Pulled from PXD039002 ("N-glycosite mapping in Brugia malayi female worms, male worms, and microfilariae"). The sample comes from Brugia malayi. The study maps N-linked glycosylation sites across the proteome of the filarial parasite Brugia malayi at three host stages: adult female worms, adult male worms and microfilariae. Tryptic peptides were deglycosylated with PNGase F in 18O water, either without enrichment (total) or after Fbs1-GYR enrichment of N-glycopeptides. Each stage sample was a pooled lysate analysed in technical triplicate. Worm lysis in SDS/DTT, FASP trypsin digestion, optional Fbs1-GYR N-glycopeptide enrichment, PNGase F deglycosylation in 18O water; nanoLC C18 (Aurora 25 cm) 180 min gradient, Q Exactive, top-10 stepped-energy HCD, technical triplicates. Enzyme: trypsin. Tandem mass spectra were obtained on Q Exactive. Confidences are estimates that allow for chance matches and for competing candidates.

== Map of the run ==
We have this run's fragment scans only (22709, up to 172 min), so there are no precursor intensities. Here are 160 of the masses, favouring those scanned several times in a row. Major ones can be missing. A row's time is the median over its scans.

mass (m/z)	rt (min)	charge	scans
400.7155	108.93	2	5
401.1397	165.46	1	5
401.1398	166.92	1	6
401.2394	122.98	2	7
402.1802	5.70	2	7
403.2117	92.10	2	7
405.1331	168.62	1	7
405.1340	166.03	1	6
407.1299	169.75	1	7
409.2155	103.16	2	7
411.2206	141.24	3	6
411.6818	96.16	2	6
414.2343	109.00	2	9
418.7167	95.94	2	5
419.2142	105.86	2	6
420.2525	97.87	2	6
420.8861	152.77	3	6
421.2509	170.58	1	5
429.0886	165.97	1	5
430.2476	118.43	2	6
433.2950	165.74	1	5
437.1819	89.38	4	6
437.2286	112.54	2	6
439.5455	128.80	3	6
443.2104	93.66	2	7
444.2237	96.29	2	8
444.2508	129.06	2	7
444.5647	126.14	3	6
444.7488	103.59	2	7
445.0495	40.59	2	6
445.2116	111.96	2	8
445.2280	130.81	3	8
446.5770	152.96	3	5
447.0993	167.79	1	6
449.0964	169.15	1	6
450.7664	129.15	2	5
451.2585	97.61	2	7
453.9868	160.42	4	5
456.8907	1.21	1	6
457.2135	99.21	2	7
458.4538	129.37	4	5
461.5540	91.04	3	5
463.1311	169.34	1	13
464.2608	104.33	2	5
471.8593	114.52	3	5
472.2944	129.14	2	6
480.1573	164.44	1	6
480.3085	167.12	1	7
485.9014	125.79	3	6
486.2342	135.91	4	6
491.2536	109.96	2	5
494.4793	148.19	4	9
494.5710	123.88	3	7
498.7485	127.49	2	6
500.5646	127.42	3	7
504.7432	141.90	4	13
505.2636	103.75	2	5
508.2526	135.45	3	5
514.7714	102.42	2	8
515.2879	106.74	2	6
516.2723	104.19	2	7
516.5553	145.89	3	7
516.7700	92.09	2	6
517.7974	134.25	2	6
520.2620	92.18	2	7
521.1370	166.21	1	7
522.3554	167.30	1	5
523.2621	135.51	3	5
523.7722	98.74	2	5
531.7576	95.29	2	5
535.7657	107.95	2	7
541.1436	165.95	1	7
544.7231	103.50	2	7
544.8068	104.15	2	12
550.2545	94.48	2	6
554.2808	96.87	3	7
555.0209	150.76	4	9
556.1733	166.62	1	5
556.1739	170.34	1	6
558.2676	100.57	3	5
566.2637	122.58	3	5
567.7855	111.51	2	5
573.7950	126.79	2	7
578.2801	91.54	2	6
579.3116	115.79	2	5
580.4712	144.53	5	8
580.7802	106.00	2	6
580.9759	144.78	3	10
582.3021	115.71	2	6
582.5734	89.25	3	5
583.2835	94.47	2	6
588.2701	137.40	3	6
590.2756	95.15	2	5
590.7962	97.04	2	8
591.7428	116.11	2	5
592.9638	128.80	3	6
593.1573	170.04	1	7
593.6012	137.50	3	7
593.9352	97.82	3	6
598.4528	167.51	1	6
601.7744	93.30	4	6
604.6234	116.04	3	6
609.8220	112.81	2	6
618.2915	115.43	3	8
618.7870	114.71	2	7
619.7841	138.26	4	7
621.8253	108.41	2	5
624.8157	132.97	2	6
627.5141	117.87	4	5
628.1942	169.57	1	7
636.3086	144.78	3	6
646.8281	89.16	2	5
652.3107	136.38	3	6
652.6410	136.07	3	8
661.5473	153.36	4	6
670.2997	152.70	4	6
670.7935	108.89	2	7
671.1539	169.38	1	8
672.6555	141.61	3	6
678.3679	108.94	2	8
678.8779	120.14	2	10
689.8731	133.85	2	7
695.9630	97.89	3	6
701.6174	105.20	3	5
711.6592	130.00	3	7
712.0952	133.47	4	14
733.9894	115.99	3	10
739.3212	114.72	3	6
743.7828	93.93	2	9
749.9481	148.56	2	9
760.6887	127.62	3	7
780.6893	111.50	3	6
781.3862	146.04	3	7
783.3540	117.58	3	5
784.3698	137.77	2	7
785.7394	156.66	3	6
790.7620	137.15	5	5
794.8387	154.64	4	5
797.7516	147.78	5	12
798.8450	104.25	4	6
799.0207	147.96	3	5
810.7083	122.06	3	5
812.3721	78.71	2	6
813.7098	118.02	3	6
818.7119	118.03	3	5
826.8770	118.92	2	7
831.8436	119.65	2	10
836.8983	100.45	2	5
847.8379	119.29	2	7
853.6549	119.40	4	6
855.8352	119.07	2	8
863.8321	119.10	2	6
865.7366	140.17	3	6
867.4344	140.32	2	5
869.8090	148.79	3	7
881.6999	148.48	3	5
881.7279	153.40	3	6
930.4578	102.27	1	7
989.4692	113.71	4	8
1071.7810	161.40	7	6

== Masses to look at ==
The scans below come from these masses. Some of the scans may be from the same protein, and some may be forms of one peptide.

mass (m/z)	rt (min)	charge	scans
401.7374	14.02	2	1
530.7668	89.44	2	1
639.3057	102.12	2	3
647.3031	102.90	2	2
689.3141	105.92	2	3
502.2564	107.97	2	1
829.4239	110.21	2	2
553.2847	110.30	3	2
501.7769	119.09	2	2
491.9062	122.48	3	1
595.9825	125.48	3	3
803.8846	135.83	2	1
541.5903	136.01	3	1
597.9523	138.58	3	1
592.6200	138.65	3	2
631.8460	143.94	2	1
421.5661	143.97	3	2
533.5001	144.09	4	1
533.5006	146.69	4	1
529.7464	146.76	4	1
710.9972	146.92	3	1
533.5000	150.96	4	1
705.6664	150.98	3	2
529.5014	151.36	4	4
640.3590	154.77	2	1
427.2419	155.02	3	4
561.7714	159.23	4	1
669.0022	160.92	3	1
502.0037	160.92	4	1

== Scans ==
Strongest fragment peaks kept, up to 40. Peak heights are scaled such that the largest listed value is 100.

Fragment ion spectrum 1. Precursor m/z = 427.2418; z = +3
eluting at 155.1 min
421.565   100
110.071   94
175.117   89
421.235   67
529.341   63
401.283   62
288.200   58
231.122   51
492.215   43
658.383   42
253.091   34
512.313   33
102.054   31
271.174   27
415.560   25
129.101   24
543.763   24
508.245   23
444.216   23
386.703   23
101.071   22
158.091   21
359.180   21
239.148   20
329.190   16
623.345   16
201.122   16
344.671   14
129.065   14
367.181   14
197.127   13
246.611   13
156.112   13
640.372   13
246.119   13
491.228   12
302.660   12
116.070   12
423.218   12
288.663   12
Assignment: QKHDIEQILR
Estimated confidence: almost certain, 99%
Other contenders: -
Protein: BMA-MYO-3 (Bma-myo-3, A0A1P6BIP7)
Peak assignments:
precursor-NH3+++ 421.565
Imm-H 110.071
y1 175.117
precursor-H2O+++ 421.235
y4 529.341
y3 401.283
y2 288.200
b4-NH3 492.215
y5 658.383
internal-HD 253.091
y4-NH3 512.313
Imm-E 102.054
y2-NH3 271.174
a1 101.071
y1-NH3 158.091
b2-H2O 239.148
b6-H2O++ 367.181
b4-NH3++ 246.611
y5-H2O 640.372
b4-H2O++ 246.119
b4-H2O 491.228
b5-H2O++ 302.660

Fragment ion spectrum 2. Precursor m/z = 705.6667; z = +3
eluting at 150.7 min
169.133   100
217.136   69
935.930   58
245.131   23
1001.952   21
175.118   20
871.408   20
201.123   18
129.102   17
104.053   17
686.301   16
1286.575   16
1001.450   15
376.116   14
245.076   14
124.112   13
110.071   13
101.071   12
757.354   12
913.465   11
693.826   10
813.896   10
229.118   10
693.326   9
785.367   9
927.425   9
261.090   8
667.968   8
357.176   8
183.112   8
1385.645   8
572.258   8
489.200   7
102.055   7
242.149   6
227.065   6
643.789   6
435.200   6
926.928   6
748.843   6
Assignment: LMEDLQVEEDKVNHMER
Estimated confidence: almost certain, 99%
Other contenders: -
Protein: BMA-MYO-3 (Bma-myo-3, A0A1P6BIP7)
Peak assignments:
a2 217.136
y15++ 935.930
b2 245.131
y16++ isotope 1001.952
y1 175.118
y14++ 871.408
internal-DL-CO 201.123
Imm-M 104.053
y5 686.301
y10 1286.575
y16++ 1001.450
internal-MED 376.116
internal-ED 245.076
Imm-H 110.071
Imm-Q 101.071
y12++ 757.354
y7 913.465
y11++ isotope 693.826
y13++ 813.896
internal-DL 229.118
y11++ 693.326
y6 785.367
y15-NH3++ 927.425
internal-ME 261.090
y16+++ 667.968
internal-DLQ 357.176
y11 1385.645
y4 572.258
b4 489.200
Imm-E 102.055
internal-LQ 242.149
internal-ED-H2O 227.065
y10++ 643.789
y3 435.200
y15-H2O++ 926.928
y12-NH3++ 748.843

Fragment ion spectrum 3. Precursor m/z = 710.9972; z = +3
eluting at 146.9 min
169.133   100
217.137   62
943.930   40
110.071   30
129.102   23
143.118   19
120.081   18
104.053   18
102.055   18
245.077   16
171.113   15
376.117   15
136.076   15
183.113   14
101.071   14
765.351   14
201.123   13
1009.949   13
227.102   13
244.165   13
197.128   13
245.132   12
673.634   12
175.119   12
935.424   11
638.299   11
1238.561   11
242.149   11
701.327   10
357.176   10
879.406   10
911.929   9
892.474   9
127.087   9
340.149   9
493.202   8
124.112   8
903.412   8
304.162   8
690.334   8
Against scan 2, the neutral mass is about 15.99 Da heavier. Recurring here: that scan's b2 and y1. Moved by the same mass, divided by the ion's charge: scan 2's y11++ to 701.327, y12++ to 765.351, y14++ to 879.406, y15++ to 943.930.
Assignment: LMEDLQVEEDKVNHM(ox)ER
Estimated confidence: highly likely, 90%
Other contenders: -
Protein: BMA-MYO-3 (Bma-myo-3, A0A1P6BIP7)
Peak assignments:
a2 217.137
y15++ 943.930
Imm-H 110.071
Imm-M 104.053
Imm-E 102.055
internal-MED 376.117
Imm-Q 101.071
y12++ 765.351
b2 245.132
y1 175.119
y15-NH3++ 935.424
y5-CH4SO 638.299
y11++ 701.327
internal-DLQ 357.176
y14++ 879.406
y15-CH4SO++ 911.929
y2 304.162

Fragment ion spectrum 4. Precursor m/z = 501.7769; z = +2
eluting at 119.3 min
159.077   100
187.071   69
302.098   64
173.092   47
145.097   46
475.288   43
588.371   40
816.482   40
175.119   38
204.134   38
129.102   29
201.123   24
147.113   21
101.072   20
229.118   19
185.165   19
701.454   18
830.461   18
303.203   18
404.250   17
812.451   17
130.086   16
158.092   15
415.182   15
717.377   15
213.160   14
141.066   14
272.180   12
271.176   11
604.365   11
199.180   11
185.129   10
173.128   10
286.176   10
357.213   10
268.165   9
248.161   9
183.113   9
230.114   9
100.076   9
Assignment: DADLIATVGK
Estimated confidence: almost certain, 99%
Other contenders: -
Protein: BMA-MYO-3 (Bma-myo-3, A0A1P6BIP7)
Peak assignments:
a2 159.077
b2 187.071
b3 302.098
internal-AT 173.092
internal-AT-CO 145.097
y5 475.288
y6 588.371
y8 816.482
y2 204.134
y1-H2O 129.102
internal-TV 201.123
y1 147.113
internal-DL 229.118
y7 701.454
y3 303.203
y4 404.250
y1-NH3 130.086
b4 415.182
internal-IA 185.129
internal-TV-CO 173.128
y3-NH3 286.176
internal-TV-H2O 183.113

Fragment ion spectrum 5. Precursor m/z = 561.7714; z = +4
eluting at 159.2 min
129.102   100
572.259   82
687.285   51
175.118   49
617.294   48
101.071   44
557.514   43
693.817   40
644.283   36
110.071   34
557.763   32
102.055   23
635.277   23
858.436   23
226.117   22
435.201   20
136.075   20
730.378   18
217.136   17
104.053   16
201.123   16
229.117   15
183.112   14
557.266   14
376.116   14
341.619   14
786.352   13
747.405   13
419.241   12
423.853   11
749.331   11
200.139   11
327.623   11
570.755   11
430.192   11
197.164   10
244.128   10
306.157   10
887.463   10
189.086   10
Relative to scan 2, this peptide measures about 129.08 Da heavier. Shared peaks include scan 2's y1, y3 and y4.
Assignment: KLMEDLQVEEDKVN(deam)HMER
Estimated confidence: almost certain, 99%
Other contenders: -
Protein: BMA-MYO-3 (Bma-myo-3, A0A1P6BIP7)
Peak assignments:
y4 572.259
y5 687.285
y1 175.118
b5 617.294
Imm-Q 101.071
precursor-NH3++++ 557.514
y11++ 693.817
y10++ 644.283
Imm-H 110.071
precursor-NH3++++ isotope 557.763
Imm-E 102.055
y10-H2O++ 635.277
b7 858.436
y3 435.201
b6 730.378
Imm-M 104.053
internal-DL-CO 201.123
internal-DL 229.117
precursor-H2O++++ 557.266
internal-MED 376.116
y6 786.352
y12-NH3++ 749.331
y9-H2O++ 570.755
internal-DK 244.128

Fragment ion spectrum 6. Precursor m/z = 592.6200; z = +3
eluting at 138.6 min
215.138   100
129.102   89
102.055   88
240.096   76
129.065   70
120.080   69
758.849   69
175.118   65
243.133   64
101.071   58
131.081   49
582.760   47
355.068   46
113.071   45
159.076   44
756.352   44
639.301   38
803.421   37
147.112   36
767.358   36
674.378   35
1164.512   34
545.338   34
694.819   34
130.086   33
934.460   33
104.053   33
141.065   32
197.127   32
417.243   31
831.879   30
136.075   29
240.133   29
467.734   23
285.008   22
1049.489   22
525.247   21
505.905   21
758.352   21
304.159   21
Assignment: IEQQLDDMEEKLER
Estimated confidence: almost certain, 99%
Other contenders: -
Protein: BMA-MYO-3 (Bma-myo-3, A0A1P6BIP7)
Peak assignments:
a2 215.138
Imm-E 102.055
y12-NH3++ 758.849
y1 175.118
b2 243.133
Imm-Q 101.071
y9++ 582.760
y10++ 639.301
y6 803.421
y12++ 767.358
y5 674.378
y9 1164.512
y4 545.338
y11-NH3++ 694.819
y7 934.460
Imm-M 104.053
y3 417.243
y13++ 831.879
y7++ 467.734
y8 1049.489
y8++ 525.247
y12-H2O++ 758.352
y2 304.159

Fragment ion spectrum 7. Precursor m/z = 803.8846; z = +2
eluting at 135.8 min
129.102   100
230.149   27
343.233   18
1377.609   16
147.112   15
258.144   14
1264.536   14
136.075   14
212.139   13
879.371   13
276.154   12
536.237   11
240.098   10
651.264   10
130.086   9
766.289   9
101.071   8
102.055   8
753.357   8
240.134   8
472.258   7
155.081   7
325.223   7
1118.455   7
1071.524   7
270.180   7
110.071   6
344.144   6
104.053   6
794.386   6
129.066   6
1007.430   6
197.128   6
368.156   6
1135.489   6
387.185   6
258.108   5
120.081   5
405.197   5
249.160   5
Assignment: TKIEQQLDDMEEK
Estimated confidence: almost certain, 99%
Other contenders: -
Protein: BMA-MYO-3 (Bma-myo-3, A0A1P6BIP7)
Peak assignments:
y1-H2O 129.102
b2 230.149
b3 343.233
y11 1377.609
y1 147.112
y2-H2O 258.144
y10 1264.536
b2-H2O 212.139
y7 879.371
y2 276.154
y4 536.237
internal-EQ-H2O 240.098
y5 651.264
y1-NH3 130.086
y6 766.289
Imm-Q 101.071
Imm-E 102.055
y12++ 753.357
b3-H2O 325.223
y9-NH3 1118.455
b9 1071.524
internal-LDD 344.144
Imm-M 104.053
y8 1007.430
y9 1135.489
y3-H2O 387.185
internal-EQ 258.108
y3 405.197

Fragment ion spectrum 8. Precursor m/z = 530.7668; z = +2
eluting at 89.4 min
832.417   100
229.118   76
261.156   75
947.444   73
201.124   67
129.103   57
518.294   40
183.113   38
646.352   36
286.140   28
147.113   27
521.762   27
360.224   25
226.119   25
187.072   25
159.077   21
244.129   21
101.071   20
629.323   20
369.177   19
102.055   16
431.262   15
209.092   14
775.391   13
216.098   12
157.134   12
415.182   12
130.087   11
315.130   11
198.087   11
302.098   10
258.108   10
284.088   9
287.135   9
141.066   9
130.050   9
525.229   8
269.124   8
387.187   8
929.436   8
Assignment: LDGEQSAVNK
Estimated confidence: almost certain, 99%
Other contenders: -
Protein: BMA-MYO-3 (Bma-myo-3, A0A1P6BIP7)
Peak assignments:
y8 832.417
b2 229.118
y2 261.156
y9 947.444
a2 201.124
y1-H2O 129.103
y5 518.294
y6 646.352
b3 286.140
y1 147.113
precursor-H2O++ 521.762
y3 360.224
internal-GE 187.072
internal-SA 159.077
y2-NH3 244.129
Imm-Q 101.071
y6-NH3 629.323
Imm-E 102.055
y4 431.262
y7 775.391
internal-QS 216.098
b4 415.182
y1-NH3 130.087
internal-GEQ 315.130
internal-QS-H2O 198.087
internal-DGE 302.098
internal-EQ 258.108
internal-DGE-H2O 284.088
internal-QSA 287.135
internal-SA-H2O 141.066
b5-H2O 525.229
internal-QSA-H2O 269.124
a4 387.187
y9-H2O 929.436

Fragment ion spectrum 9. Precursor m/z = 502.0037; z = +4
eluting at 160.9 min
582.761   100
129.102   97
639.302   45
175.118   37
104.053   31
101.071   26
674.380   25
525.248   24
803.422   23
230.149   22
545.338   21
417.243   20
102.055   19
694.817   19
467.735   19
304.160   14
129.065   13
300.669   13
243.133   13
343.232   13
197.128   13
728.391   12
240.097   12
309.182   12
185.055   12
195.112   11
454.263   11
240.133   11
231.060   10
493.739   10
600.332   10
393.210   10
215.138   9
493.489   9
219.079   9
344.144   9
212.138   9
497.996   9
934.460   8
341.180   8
Compared with scan 6, the neutral mass is about 229.15 Da heavier. Shared peaks include that scan's y4, y5, y6, y7, y7++, y8++, y9++ and y10++.
Assignment: TKIEQQLDDMEEKLER
Estimated confidence: almost certain, 99%
Other contenders: -
Protein: BMA-MYO-3 (Bma-myo-3, A0A1P6BIP7)
Peak assignments:
y9++ 582.761
y10++ 639.302
y1 175.118
Imm-M 104.053
Imm-Q 101.071
y5 674.380
y8++ 525.248
y6 803.422
b2 230.149
y4 545.338
y3 417.243
Imm-E 102.055
y11-NH3++ 694.817
y7++ 467.735
y2 304.160
b5++ 300.669
internal-IE 243.133
b3 343.232
b6 728.391
b4-H2O 454.263
internal-DD 231.060
b5 600.332
y6-H2O++ 393.210
internal-IE-CO 215.138
internal-LDD 344.144
b2-H2O 212.138
y7 934.460

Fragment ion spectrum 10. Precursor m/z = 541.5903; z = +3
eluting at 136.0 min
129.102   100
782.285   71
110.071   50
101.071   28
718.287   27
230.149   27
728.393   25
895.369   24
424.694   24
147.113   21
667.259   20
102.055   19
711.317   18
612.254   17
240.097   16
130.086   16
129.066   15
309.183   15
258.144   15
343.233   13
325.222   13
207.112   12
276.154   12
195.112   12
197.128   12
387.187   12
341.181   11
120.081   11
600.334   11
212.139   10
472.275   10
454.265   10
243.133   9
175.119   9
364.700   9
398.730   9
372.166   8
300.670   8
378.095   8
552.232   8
Against scan 7, this peptide measures about 15.99 Da heavier. Shared peaks include that scan's b2, b3, y1 and y2. Moved by the same mass: that scan's y4 to 552.232, y5 to 667.259, y6 to 782.285, y7 to 895.369.
Assignment: TKIEQQLDDM(ox)EEK
Estimated confidence: almost certain, 99%
Other contenders: -
Protein: BMA-MYO-3 (Bma-myo-3, A0A1P6BIP7)
Peak assignments:
y1-H2O 129.102
y6 782.285
Imm-Q 101.071
y6-CH4SO 718.287
b2 230.149
b6 728.393
y7 895.369
y1 147.113
y5 667.259
Imm-E 102.055
y1-NH3 130.086
y2-H2O 258.144
b3 343.233
b3-H2O 325.222
y2 276.154
y3-H2O 387.187
b5 600.334
b2-H2O 212.139
b4 472.275
b4-H2O 454.265
internal-IE 243.133
b6++ 364.700
b5++ 300.670
internal-DDM(ox) 378.095
y4 552.232

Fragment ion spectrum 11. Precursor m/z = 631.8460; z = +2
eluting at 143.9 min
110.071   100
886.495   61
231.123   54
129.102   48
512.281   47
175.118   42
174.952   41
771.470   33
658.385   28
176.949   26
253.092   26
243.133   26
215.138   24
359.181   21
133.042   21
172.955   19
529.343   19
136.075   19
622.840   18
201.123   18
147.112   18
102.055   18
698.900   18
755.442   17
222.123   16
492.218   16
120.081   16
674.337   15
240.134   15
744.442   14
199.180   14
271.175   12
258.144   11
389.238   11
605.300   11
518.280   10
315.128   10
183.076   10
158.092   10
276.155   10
Compared with scan 1, this peptide measures about 17.03 Da lighter. The peaks in common include that scan's y1, y4 and y5.
Assignment: (pyro)-QKHDIEQILR
Estimated confidence: almost certain, 99%
Other contenders: -
Protein: BMA-MYO-3 (Bma-myo-3, A0A1P6BIP7)
Peak assignments:
Imm-H 110.071
y7 886.495
y8++ 512.281
y1 175.118
y6 771.470
y5 658.385
internal-HD 253.092
internal-IE 243.133
internal-IE-CO 215.138
b3-H2O 359.181
y4 529.343
precursor-H2O++ 622.840
Imm-E 102.055
b2-H2O 222.123
b4 492.218
b2 240.134
y2-NH3 271.175
b5 605.300
y1-NH3 158.092

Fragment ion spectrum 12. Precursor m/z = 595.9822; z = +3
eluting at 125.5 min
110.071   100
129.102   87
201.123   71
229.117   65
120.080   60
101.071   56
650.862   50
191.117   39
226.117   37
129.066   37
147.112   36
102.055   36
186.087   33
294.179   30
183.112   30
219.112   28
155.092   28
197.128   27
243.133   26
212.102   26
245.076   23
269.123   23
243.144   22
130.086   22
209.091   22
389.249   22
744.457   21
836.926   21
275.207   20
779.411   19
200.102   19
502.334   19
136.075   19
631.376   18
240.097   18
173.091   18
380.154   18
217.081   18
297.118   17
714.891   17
Assignment: LDEQGGATAAQIEINKK
Estimated confidence: about even, 40%
Other contenders: LDEQGGATAAQIELNKK (about even, 40%); LDEAGGATQAQIELNKK (less likely, 15%)
Protein: BMA-MYO-3 (Bma-myo-3, A0A1P6BIP7)
Peak assignments, taking the likeliest candidate:
y1-H2O 129.102
a2 201.123
b2 229.117
Imm-Q 101.071
y13++ 650.862
y1 147.112
Imm-E 102.055
internal-GGA 186.087
y1-NH3 130.086
y3 389.249
y6 744.457
y16++ 836.926
y2 275.207
y15++ 779.411
y4 502.334
y5 631.376
y14++ 714.891

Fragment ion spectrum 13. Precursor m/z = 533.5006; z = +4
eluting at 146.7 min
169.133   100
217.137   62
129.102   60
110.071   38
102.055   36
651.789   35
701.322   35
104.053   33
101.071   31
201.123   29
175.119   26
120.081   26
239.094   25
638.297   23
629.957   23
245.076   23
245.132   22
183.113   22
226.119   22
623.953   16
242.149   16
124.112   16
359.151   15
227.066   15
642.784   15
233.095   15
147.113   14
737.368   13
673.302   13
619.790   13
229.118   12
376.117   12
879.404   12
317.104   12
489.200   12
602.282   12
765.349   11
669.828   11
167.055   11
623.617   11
The same neutral mass as scan 3, in a different charge state and at about the same time. Shared peaks include scan 3's b2, y1, y11++, y12++ and y14++.
Assignment: LMEDLQVEEDKVNHM(ox)ER
Estimated confidence: almost certain, 99%
Other contenders: -
Protein: BMA-MYO-3 (Bma-myo-3, A0A1P6BIP7)
Peak assignments:
a2 217.137
Imm-H 110.071
Imm-E 102.055
y10++ 651.789
y11++ 701.322
Imm-M 104.053
Imm-Q 101.071
y1 175.119
y5-CH4SO 638.297
b2 245.132
y10-H2O++ 642.784
y6-CH4SO 737.368
y16+++ 673.302
y10-CH4SO++ 619.790
internal-MED 376.117
y14++ 879.404
b4 489.200
b5 602.282
y12++ 765.349

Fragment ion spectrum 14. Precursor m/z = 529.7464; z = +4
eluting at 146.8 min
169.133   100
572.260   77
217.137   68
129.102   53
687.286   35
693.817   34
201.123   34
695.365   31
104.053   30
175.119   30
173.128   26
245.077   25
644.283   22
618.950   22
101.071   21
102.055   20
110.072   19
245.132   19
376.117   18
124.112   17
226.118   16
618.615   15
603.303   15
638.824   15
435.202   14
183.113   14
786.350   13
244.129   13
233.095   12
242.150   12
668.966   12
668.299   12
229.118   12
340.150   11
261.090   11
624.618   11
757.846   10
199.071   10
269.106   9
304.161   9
Compared with scan 2, the neutral mass is about 0.98 Da heavier. Recurring here: that scan's b2, y1, y3 and y4. Shifted by that mass, divided by the ion's charge: scan 2's y5 to 687.286, y6 to 786.350, y10++ to 644.283, y11++ to 693.817, y12++ to 757.846.
Assignment: LMEDLQVEEDKVN(deam)HMER
Estimated confidence: almost certain, 99%
Other contenders: -
Protein: BMA-MYO-3 (Bma-myo-3, A0A1P6BIP7)
Peak assignments:
y4 572.260
a2 217.137
y5 687.286
y11++ 693.817
internal-DL-CO 201.123
Imm-M 104.053
y1 175.119
internal-ED 245.077
y10++ 644.283
Imm-Q 101.071
Imm-E 102.055
Imm-H 110.072
b2 245.132
internal-MED 376.117
y3 435.202
y6 786.350
internal-DK 244.129
internal-ME-CO 233.095
internal-LQ 242.150
y16+++ 668.299
internal-DL 229.118
internal-ME 261.090
y15+++ 624.618
y12++ 757.846
internal-HM 269.106
y2 304.161

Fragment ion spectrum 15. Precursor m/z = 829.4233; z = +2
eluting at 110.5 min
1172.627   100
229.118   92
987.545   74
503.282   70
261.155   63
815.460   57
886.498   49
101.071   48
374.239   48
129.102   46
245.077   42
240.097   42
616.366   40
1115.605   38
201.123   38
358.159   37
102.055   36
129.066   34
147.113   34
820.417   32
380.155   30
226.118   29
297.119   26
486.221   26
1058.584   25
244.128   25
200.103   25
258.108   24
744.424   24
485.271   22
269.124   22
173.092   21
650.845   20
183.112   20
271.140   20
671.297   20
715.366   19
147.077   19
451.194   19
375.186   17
Assignment: LDEQGGATAAQIEINK
Estimated confidence: about even, 50%
Other contenders: LDEQGGATAAQIELNK (about even, 50%)
Protein: BMA-MYO-3 (Bma-myo-3, A0A1P6BIP7)
Peak assignments, taking the likeliest candidate:
y12 1172.627
b2 229.118
y9 987.545
y4 503.282
y2 261.155
y7 815.460
y8 886.498
Imm-Q 101.071
y3 374.239
y1-H2O 129.102
internal-DE 245.077
internal-EQ-H2O 240.097
y5 616.366
y11 1115.605
a2 201.123
b3 358.159
Imm-E 102.055
internal-GA 129.066
y1 147.113
precursor-H2O++ 820.417
b4 486.221
y10 1058.584
y2-NH3 244.128
internal-AQ 200.103
internal-EQ 258.108
y6 744.424
y4-H2O 485.271
internal-AT 173.092
y13++ 650.845
internal-AAQ 271.140
b7 671.297
y14++ 715.366

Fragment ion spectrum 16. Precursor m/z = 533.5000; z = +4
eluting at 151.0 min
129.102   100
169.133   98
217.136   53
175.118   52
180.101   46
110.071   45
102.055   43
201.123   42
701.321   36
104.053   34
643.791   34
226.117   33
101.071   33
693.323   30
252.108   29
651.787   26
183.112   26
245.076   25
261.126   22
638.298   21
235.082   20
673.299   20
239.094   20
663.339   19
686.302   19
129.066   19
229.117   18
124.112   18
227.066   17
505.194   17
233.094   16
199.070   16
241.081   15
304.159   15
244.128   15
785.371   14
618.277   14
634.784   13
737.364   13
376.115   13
Against scan 2, the neutral mass is about 15.99 Da heavier. The peaks in common include that scan's y1, y5, y6, y10++ and y11++. Moved by the same mass, divided by the ion's charge: that scan's b2 to 261.126, b4 to 505.194, y16+++ to 673.299.
Assignment: LM(ox)EDLQVEEDKVNHMER
Estimated confidence: almost certain, 99%
Other contenders: -
Protein: BMA-MYO-3 (Bma-myo-3, A0A1P6BIP7)
Peak assignments:
y1 175.118
Imm-H 110.071
Imm-E 102.055
Imm-M 104.053
y10++ 643.791
Imm-Q 101.071
y11++ 693.323
b2 261.126
y16+++ 673.299
y5 686.302
b4 505.194
y2 304.159
y6 785.371
b5 618.277
y10-H2O++ 634.784

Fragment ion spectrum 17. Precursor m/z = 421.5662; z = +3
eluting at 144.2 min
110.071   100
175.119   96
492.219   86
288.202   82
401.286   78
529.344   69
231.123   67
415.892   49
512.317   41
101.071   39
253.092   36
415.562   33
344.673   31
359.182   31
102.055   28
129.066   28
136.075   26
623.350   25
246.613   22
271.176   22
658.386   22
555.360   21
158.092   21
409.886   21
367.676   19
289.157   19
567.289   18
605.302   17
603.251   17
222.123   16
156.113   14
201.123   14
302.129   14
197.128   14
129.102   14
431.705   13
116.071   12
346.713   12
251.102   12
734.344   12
The same neutral mass as scan 11, in a different charge state and at about the same time. Recurring here: scan 11's b4, b5, y1, y4 and y5.
Assignment: (pyro)-QKHDIEQILR
Estimated confidence: almost certain, 99%
Other contenders: -
Protein: BMA-MYO-3 (Bma-myo-3, A0A1P6BIP7)
Peak assignments:
Imm-H 110.071
y1 175.119
b4 492.219
y2 288.202
y3 401.286
y4 529.344
precursor-NH3+++ 415.892
y4-NH3 512.317
Imm-Q 101.071
internal-HD 253.092
precursor-H2O+++ 415.562
b3-H2O 359.182
Imm-E 102.055
b4++ 246.613
y2-NH3 271.176
y5 658.386
y1-NH3 158.092
b6++ 367.676
b5 605.302
b2-H2O 222.123
b7++ 431.705
b6 734.344

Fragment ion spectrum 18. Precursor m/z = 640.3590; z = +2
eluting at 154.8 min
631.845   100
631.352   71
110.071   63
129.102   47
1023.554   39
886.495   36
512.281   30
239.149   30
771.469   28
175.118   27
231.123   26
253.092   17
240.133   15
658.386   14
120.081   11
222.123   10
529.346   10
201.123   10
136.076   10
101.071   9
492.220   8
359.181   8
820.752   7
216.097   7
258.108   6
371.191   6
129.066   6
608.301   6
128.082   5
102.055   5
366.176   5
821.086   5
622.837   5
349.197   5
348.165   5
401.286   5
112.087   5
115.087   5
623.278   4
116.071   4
Same neutral mass as scan 1, in a different charge state and at about the same time. The peaks in common include that scan's y1, y3, y4 and y5.
Assignment: QKHDIEQILR
Estimated confidence: almost certain, 99%
Other contenders: -
Protein: BMA-MYO-3 (Bma-myo-3, A0A1P6BIP7)
Peak assignments:
precursor-NH3++ 631.845
precursor-H2O++ 631.352
Imm-H 110.071
y8 1023.554
y7 886.495
y8++ 512.281
b2-H2O 239.149
y6 771.469
y1 175.118
internal-HD 253.092
b2-NH3 240.133
y5 658.386
y4 529.346
a1 101.071
b4-NH3 492.220
internal-EQ 258.108
internal-IEQ 371.191
Imm-E 102.055
internal-HDI 366.176
y3 401.286
Imm-R-NH3 112.087

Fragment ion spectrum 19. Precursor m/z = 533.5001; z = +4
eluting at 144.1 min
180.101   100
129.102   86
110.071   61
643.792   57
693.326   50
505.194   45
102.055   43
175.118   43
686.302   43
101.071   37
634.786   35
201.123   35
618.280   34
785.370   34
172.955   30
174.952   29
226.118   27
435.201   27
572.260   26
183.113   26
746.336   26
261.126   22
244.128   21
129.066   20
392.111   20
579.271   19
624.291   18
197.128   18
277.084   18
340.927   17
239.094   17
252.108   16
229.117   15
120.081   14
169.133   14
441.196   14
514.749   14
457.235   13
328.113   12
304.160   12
Same precursor as scan 16, but 7 min earlier. Shared peaks include scan 16's b4, b5, y1, y2, y5, y6, y10++ and y11++.
Assignment: LM(ox)EDLQVEEDKVNHMER
Estimated confidence: almost certain, 99%
Other contenders: -
Protein: BMA-MYO-3 (Bma-myo-3, A0A1P6BIP7)
Peak assignments:
Imm-H 110.071
y10++ 643.792
y11++ 693.326
b4 505.194
Imm-E 102.055
y1 175.118
y5 686.302
Imm-Q 101.071
y10-H2O++ 634.786
internal-DL-CO 201.123
b5 618.280
y6 785.370
y3 435.201
y4 572.260
b6 746.336
b2 261.126
internal-DK 244.128
internal-M(ox)ED 392.111
y9++ 579.271
y15+++ 624.291
b2-CH4SO 197.128
internal-M(ox)E 277.084
internal-NH 252.108
internal-DL 229.117
b4-CH4SO 441.196
y8++ 514.749
y7++ 457.235
y2 304.160

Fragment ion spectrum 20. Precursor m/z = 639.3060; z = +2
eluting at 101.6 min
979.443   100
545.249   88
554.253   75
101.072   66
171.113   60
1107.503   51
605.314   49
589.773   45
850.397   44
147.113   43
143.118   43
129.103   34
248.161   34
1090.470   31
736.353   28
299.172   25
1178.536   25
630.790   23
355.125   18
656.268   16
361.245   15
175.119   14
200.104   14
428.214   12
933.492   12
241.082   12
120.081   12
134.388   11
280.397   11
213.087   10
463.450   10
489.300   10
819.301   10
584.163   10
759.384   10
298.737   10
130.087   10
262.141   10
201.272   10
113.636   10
Assignment: VAQENMDEITK
Estimated confidence: almost certain, 99%
Other contenders: -
Protein: BMA-MYO-3 (Bma-myo-3, A0A1P6BIP7)
Peak assignments:
y8 979.443
y9-H2O++ 545.249
y9++ 554.253
Imm-Q 101.072
b2 171.113
y9 1107.503
y5 605.314
y10++ 589.773
y7 850.397
y1 147.113
a2 143.118
y1-H2O 129.103
y2 248.161
y9-NH3 1090.470
y6 736.353
b3 299.172
y10 1178.536
precursor-NH3++ 630.790
b6-NH3 656.268
y3 361.245
internal-AQ 200.104
b4 428.214
y1-NH3 130.087

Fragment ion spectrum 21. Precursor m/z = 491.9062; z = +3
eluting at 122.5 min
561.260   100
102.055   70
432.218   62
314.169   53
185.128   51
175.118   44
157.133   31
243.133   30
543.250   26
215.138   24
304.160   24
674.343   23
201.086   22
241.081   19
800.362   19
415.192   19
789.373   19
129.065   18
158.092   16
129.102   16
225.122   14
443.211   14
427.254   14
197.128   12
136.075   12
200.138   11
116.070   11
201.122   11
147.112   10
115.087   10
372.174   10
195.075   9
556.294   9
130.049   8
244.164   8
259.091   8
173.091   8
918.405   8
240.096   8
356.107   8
Assignment: IAELEEDLEQER
Estimated confidence: almost certain, 99%
Other contenders: -
Protein: BMA-MYO-3 (Bma-myo-3, A0A1P6BIP7)
Peak assignments:
y4 561.260
Imm-E 102.055
y3 432.218
b3 314.169
b2 185.128
y1 175.118
a2 157.133
internal-EL 243.133
y4-H2O 543.250
internal-EL-CO 215.138
y2 304.160
y5 674.343
internal-AE 201.086
internal-EE-H2O 241.081
b7 800.362
y3-NH3 415.192
y6 789.373
y1-NH3 158.092
internal-EL-H2O 225.122
internal-AELE 443.211
b4 427.254
internal-ELE 372.174
b5 556.294
internal-EE 259.091
internal-AE-CO 173.091
y7 918.405

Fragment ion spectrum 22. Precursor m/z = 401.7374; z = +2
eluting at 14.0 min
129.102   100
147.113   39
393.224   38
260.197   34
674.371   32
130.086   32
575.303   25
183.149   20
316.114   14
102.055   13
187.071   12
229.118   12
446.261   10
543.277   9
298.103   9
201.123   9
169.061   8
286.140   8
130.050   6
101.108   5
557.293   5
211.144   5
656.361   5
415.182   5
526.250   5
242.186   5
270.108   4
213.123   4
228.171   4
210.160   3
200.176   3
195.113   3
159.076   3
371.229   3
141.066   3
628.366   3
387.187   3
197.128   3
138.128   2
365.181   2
Assignment: KVEGELK
Estimated confidence: about even, 50%
Other contenders: KVEGEIK (about even, 50%)
Protein: BMA-MYO-3 (Bma-myo-3, A0A1P6BIP7)
Peak assignments, taking the likeliest candidate:
y1-H2O 129.102
y1 147.113
precursor-NH3++ 393.224
y2 260.197
y6 674.371
y1-NH3 130.086
y5 575.303
internal-EGE 316.114
Imm-E 102.055
internal-EG 187.071
internal-VE 229.118
y4 446.261
b5 543.277
internal-EGE-H2O 298.103
internal-VE-CO 201.123
internal-EG-H2O 169.061
internal-VEG 286.140
a1 101.108
y5-H2O 557.293
b2-NH3 211.144
b6 656.361
internal-VEGE 415.182
b5-NH3 526.250
y2-H2O 242.186
b2 228.171
b2-H2O 210.160
a2 200.176
internal-EG-CO 159.076
y3-H2O 371.229
a6 628.366

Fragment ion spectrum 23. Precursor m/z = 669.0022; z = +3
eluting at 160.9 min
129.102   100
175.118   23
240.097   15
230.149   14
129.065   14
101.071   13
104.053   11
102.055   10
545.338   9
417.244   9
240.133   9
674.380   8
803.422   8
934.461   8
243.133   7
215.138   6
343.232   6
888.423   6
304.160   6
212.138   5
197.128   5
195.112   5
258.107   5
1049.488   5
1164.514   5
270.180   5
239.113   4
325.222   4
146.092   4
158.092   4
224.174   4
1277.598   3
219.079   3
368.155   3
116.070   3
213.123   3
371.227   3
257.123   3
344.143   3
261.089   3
The same neutral mass as scan 9, in a different charge state and at about the same time. The peaks in common include scan 9's b3, y1, y2, y3, y4, y5, y6 and y7.
Assignment: TKIEQQLDDMEEKLER
Estimated confidence: almost certain, 99%
Other contenders: -
Protein: BMA-MYO-3 (Bma-myo-3, A0A1P6BIP7)
Peak assignments:
y1 175.118
b2 230.149
Imm-Q 101.071
Imm-M 104.053
Imm-E 102.055
y4 545.338
y3 417.244
y5 674.380
y6 803.422
y7 934.461
b3 343.232
y14++ 888.423
y2 304.160
b2-H2O 212.138
y8 1049.488
y9 1164.514
b3-H2O 325.222
y1-NH3 158.092
y10 1277.598
b2-NH3 213.123
internal-KIE 371.227
internal-LDD 344.143

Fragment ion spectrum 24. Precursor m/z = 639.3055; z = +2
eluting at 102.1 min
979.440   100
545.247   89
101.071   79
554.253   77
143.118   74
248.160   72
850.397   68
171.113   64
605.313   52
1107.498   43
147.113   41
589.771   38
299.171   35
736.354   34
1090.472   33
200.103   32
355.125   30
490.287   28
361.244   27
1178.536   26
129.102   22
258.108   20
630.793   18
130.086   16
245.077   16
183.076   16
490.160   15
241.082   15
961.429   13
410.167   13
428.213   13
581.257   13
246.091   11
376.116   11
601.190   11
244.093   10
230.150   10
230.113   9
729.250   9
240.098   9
The same precursor as scan 20. Shared peaks include that scan's y5, y6, y7, y8, y9, y9++, y10 and y10++.
Assignment: VAQENMDEITK
Estimated confidence: almost certain, 99%
Other contenders: -
Protein: BMA-MYO-3 (Bma-myo-3, A0A1P6BIP7)
Peak assignments:
y8 979.440
y9-H2O++ 545.247
Imm-Q 101.071
y9++ 554.253
a2 143.118
y2 248.160
y7 850.397
b2 171.113
y5 605.313
y9 1107.498
y1 147.113
y10++ 589.771
b3 299.171
y6 736.354
y9-NH3 1090.472
internal-AQ 200.103
y4 490.287
y3 361.244
y10 1178.536
y1-H2O 129.102
internal-QE 258.108
precursor-NH3++ 630.793
y1-NH3 130.086
internal-DE 245.077
internal-ENMD 490.160
y8-H2O 961.429
b4 428.213
y10-NH3++ 581.257
internal-NM 246.091
internal-MDE 376.116
internal-EN 244.093
y2-H2O 230.150
internal-QE-CO 230.113
internal-QE-H2O 240.098

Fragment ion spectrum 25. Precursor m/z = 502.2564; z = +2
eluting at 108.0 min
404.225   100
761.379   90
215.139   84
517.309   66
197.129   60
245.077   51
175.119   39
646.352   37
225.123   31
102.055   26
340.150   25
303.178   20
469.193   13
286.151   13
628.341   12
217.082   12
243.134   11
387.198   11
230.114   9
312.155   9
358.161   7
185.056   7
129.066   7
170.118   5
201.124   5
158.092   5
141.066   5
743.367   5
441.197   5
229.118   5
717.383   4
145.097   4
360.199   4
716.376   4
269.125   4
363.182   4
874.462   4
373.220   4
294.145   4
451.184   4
Assignment: ELDEITQR
Estimated confidence: almost certain, 99%
Other contenders: -
Protein: BMA-MYO-3 (Bma-myo-3, A0A1P6BIP7)
Peak assignments:
y3 404.225
y6 761.379
a2 215.139
y4 517.309
internal-DE 245.077
y1 175.119
y5 646.352
b2-H2O 225.123
a1 102.055
b3-H2O 340.150
y2 303.178
b4-H2O 469.193
y2-NH3 286.151
y5-H2O 628.341
internal-DE-CO 217.082
b2 243.134
y3-NH3 387.198
internal-TQ 230.114
b3 358.161
internal-LD-CO 201.124
y1-NH3 158.092
y6-H2O 743.367
internal-LD 229.118
y7 874.462

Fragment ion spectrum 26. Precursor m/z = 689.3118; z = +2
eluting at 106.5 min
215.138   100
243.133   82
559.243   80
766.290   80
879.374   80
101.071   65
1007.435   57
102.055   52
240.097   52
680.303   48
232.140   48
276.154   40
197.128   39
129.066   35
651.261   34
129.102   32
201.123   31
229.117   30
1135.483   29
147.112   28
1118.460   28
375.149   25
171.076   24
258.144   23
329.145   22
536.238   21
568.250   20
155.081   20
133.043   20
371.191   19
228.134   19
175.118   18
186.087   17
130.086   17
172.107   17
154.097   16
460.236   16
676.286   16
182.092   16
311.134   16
Against scan 7, the neutral mass is about 229.15 Da lighter. Recurring here: scan 7's y1, y2, y4, y5, y6, y7, y8 and y9.
Assignment: IEQQLDDMEEK
Estimated confidence: almost certain, 99%
Other contenders: -
Protein: BMA-MYO-3 (Bma-myo-3, A0A1P6BIP7)
Peak assignments:
a2 215.138
b2 243.133
y9-H2O++ 559.243
y6 766.290
y7 879.374
Imm-Q 101.071
y8 1007.435
Imm-E 102.055
precursor-H2O++ 680.303
y2 276.154
y5 651.261
y1-H2O 129.102
internal-LD-CO 201.123
internal-LD 229.117
y9 1135.483
y1 147.112
y9-NH3 1118.460
y2-H2O 258.144
y4 536.238
y9++ 568.250
b3 371.191
y1-NH3 130.086

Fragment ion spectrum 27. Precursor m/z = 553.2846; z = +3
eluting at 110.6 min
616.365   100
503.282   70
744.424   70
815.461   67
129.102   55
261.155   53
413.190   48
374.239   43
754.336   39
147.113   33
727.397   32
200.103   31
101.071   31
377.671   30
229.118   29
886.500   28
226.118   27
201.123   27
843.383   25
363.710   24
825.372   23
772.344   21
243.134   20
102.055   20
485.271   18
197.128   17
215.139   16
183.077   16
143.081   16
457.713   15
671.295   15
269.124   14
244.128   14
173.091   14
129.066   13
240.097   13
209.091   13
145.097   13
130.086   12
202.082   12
Assignment: LDEQGGATAAQIEINK
Estimated confidence: about even, 50%
Other contenders: LDEQGGATAAQIELNK (about even, 50%)
Protein: BMA-MYO-3 (Bma-myo-3, A0A1P6BIP7)
Peak assignments, taking the likeliest candidate:
y5 616.365
y4 503.282
y6 744.424
y7 815.461
y1-H2O 129.102
y2 261.155
y3 374.239
b8-H2O 754.336
y1 147.113
y6-NH3 727.397
internal-AQ 200.103
Imm-Q 101.071
b2 229.118
y8 886.500
a2 201.123
b9 843.383
y6-H2O++ 363.710
b9-H2O 825.372
b8 772.344
internal-IE 243.134
Imm-E 102.055
y4-H2O 485.271
internal-IE-CO 215.139
internal-AA 143.081
b7 671.295
y2-NH3 244.128
internal-AT 173.091
internal-GA 129.066
internal-AT-CO 145.097
y1-NH3 130.086

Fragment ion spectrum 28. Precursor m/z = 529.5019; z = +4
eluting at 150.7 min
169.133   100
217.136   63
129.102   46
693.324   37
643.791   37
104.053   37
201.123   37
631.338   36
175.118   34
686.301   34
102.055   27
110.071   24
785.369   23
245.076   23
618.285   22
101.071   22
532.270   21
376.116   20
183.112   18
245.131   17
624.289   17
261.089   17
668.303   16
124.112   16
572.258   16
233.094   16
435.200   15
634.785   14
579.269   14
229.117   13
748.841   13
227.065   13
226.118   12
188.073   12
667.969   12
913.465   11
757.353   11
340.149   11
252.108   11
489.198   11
Same neutral mass as scan 2, at another charge and at about the same time. Recurring here: that scan's y4, y5, y6, y7, y10++, y11++, y12++ and y16+++.
Assignment: LMEDLQVEEDKVNHMER
Estimated confidence: almost certain, 99%
Other contenders: -
Protein: BMA-MYO-3 (Bma-myo-3, A0A1P6BIP7)
Peak assignments:
a2 217.136
y11++ 693.324
y10++ 643.791
Imm-M 104.053
internal-DL-CO 201.123
y1 175.118
y5 686.301
Imm-E 102.055
Imm-H 110.071
y6 785.369
internal-ED 245.076
Imm-Q 101.071
internal-MED 376.116
b2 245.131
y15+++ 624.289
internal-ME 261.089
y16+++ isotope 668.303
y4 572.258
internal-ME-CO 233.094
y3 435.200
y10-H2O++ 634.785
y9++ 579.269
internal-DL 229.117
y12-NH3++ 748.841
internal-ED-H2O 227.065
y16+++ 667.969
y7 913.465
y12++ 757.353
internal-NH 252.108
b4 489.198

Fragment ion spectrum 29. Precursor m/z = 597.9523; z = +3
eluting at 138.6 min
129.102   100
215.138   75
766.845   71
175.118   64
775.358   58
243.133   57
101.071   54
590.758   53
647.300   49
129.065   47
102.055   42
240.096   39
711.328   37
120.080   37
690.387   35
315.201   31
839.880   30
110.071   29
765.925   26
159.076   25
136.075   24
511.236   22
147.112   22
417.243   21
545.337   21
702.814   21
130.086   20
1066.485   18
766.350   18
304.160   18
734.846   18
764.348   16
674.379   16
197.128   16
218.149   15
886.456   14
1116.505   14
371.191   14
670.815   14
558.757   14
Relative to scan 6, the neutral mass is about 16.00 Da heavier. Recurring here: scan 6's b2, y1, y2, y3, y4 and y5. Shifted by that mass, divided by the ion's charge: that scan's y9++ to 590.758, y10++ to 647.300, y12++ to 775.358, y13++ to 839.880.
Assignment: IEQQLDDM(ox)EEKLER
Estimated confidence: almost certain, 99%
Other contenders: -
Protein: BMA-MYO-3 (Bma-myo-3, A0A1P6BIP7)
Peak assignments:
a2 215.138
y12-NH3++ 766.845
y1 175.118
y12++ 775.358
b2 243.133
Imm-Q 101.071
y9++ 590.758
y10++ 647.300
Imm-E 102.055
y11++ 711.328
y13++ 839.880
y3 417.243
y4 545.337
y11-NH3++ 702.814
y12-H2O++ 766.350
y2 304.160
y5 674.379
y7-CH4SO 886.456
y9-CH4SO 1116.505
b3 371.191
y9-CH4SO++ 558.757

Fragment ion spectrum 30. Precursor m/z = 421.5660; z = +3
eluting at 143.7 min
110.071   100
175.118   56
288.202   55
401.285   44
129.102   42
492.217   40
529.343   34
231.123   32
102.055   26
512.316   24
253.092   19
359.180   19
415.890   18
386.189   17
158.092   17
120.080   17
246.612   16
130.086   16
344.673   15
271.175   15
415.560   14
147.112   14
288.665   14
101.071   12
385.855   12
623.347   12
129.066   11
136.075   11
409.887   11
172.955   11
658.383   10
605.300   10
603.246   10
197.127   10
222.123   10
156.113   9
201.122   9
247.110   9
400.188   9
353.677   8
Same precursor as scan 17. Shared peaks include that scan's b4, b4++, b5, y1, y2, y3, y4 and y5.
Assignment: (pyro)-QKHDIEQILR
Estimated confidence: almost certain, 99%
Other contenders: -
Protein: BMA-MYO-3 (Bma-myo-3, A0A1P6BIP7)
Peak assignments:
Imm-H 110.071
y1 175.118
y2 288.202
y3 401.285
b4 492.217
y4 529.343
Imm-E 102.055
y4-NH3 512.316
internal-HD 253.092
b3-H2O 359.180
precursor-NH3+++ 415.890
y1-NH3 158.092
b4++ 246.612
y2-NH3 271.175
precursor-H2O+++ 415.560
Imm-Q 101.071
y5 658.383
b5 605.300
b2-H2O 222.123

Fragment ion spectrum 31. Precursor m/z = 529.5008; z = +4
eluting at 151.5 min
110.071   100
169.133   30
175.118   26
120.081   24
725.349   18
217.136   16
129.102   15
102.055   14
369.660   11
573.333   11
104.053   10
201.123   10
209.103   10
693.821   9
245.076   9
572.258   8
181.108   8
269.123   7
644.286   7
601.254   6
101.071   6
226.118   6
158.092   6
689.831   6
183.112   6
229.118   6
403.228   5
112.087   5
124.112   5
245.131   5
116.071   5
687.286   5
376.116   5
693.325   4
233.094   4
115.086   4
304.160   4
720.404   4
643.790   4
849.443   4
Same neutral mass as scan 2, at another charge. Shared peaks include scan 2's b2, y1, y4, y10++ and y11++.
Assignment: LMEDLQVEEDKVNHMER
Estimated confidence: highly likely, 90%
Other contenders: -
Protein: BMA-MYO-3 (Bma-myo-3, A0A1P6BIP7)
Peak assignments:
Imm-H 110.071
y1 175.118
a2 217.136
Imm-E 102.055
Imm-M 104.053
internal-DL-CO 201.123
internal-ED 245.076
y4 572.258
Imm-Q 101.071
y1-NH3 158.092
internal-DL 229.118
Imm-R-NH3 112.087
b2 245.131
internal-MED 376.116
y11++ 693.325
y2 304.160
y10++ 643.790
Apparently also in the isolation window: HAEREDEFGLVER/3 at m/z 529.59, with b2 209.103, y3 403.228, y5 573.333, y6 720.404, y7 849.443

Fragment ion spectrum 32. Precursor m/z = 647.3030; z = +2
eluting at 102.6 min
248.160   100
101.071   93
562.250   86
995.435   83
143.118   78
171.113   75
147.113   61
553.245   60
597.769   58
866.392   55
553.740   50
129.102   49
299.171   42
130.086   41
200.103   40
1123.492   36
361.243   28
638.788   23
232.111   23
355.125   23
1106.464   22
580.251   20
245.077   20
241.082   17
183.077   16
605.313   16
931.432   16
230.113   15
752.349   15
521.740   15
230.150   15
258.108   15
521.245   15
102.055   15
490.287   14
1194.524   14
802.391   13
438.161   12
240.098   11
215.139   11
Relative to scan 20, the neutral mass is about 15.99 Da heavier. Recurring here: that scan's b2, b3, y1, y2, y3 and y5. Shifted by that mass, divided by the ion's charge: that scan's y6 to 752.349, y7 to 866.392, y8 to 995.435, y9 to 1123.492, y9++ to 562.250.
Assignment: VAQENM(ox)DEITK
Estimated confidence: almost certain, 99%
Other contenders: -
Protein: BMA-MYO-3 (Bma-myo-3, A0A1P6BIP7)
Peak assignments:
y2 248.160
Imm-Q 101.071
y9++ 562.250
y8 995.435
a2 143.118
b2 171.113
y1 147.113
y9-H2O++ 553.245
y10++ 597.769
y7 866.392
y9-NH3++ 553.740
y1-H2O 129.102
b3 299.171
y1-NH3 130.086
internal-AQ 200.103
y9 1123.492
y3 361.243
precursor-NH3++ 638.788
y9-NH3 1106.464
internal-DE 245.077
y5 605.313
y8-CH4SO 931.432
internal-QE-CO 230.113
y6 752.349
y2-H2O 230.150
internal-QE 258.108
Imm-E 102.055
y4 490.287
y10 1194.524
y7-CH4SO 802.391
internal-QE-H2O 240.098
internal-IT 215.139

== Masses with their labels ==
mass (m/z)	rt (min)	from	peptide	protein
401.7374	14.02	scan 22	KVEGELK (I or L uncertain)	Bma-myo-3
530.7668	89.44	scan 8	LDGEQSAVNK	Bma-myo-3
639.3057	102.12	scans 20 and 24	VAQENMDEITK	Bma-myo-3
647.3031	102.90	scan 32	VAQENM(ox)DEITK	Bma-myo-3
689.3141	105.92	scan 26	IEQQLDDMEEK	Bma-myo-3
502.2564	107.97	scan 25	ELDEITQR	Bma-myo-3
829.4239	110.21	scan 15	LDEQGGATAAQIEINK (I or L uncertain)	Bma-myo-3
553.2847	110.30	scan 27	LDEQGGATAAQIEINK (I or L uncertain)	Bma-myo-3
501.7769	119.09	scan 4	DADLIATVGK	Bma-myo-3
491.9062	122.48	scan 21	IAELEEDLEQER	Bma-myo-3
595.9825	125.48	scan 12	LDEQGGATAAQIEINKK (I or L uncertain)	Bma-myo-3
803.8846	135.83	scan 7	TKIEQQLDDMEEK	Bma-myo-3
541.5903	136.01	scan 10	TKIEQQLDDM(ox)EEK	Bma-myo-3
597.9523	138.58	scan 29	IEQQLDDM(ox)EEKLER	Bma-myo-3
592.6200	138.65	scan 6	IEQQLDDMEEKLER	Bma-myo-3
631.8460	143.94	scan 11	(pyro)-QKHDIEQILR	Bma-myo-3
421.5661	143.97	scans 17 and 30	(pyro)-QKHDIEQILR	Bma-myo-3
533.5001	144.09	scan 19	LM(ox)EDLQVEEDKVNHMER	Bma-myo-3
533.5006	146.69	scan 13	LMEDLQVEEDKVNHM(ox)ER	Bma-myo-3
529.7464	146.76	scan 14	LMEDLQVEEDKVN(deam)HMER	Bma-myo-3
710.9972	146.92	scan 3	LMEDLQVEEDKVNHM(ox)ER	Bma-myo-3
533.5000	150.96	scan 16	LM(ox)EDLQVEEDKVNHMER	Bma-myo-3
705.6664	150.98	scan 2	LMEDLQVEEDKVNHMER	Bma-myo-3
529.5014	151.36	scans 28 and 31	LMEDLQVEEDKVNHMER	Bma-myo-3
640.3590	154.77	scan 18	QKHDIEQILR	Bma-myo-3
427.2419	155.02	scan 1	QKHDIEQILR	Bma-myo-3
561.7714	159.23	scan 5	KLMEDLQVEEDKVN(deam)HMER	Bma-myo-3
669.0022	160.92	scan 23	TKIEQQLDDMEEKLER	Bma-myo-3
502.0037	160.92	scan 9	TKIEQQLDDMEEKLER	Bma-myo-3

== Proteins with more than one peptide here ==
- Scans 1, 2, 3, 4, 5, 6, 7, 8, 9, 10, 11, 12, 13, 14, 15, 16, 17, 18, 19, 20, 21, 22, 23, 24, 25, 26, 27, 28, 29, 30, 31 and 32: 15 peptides of BMA-MYO-3 (Bma-myo-3, A0A1P6BIP7). These scans cover residues 1019-1036, 1039-1054, 1068-1095, 1098-1117, 1129-1140 and 1156-1180 of its 1965 residues.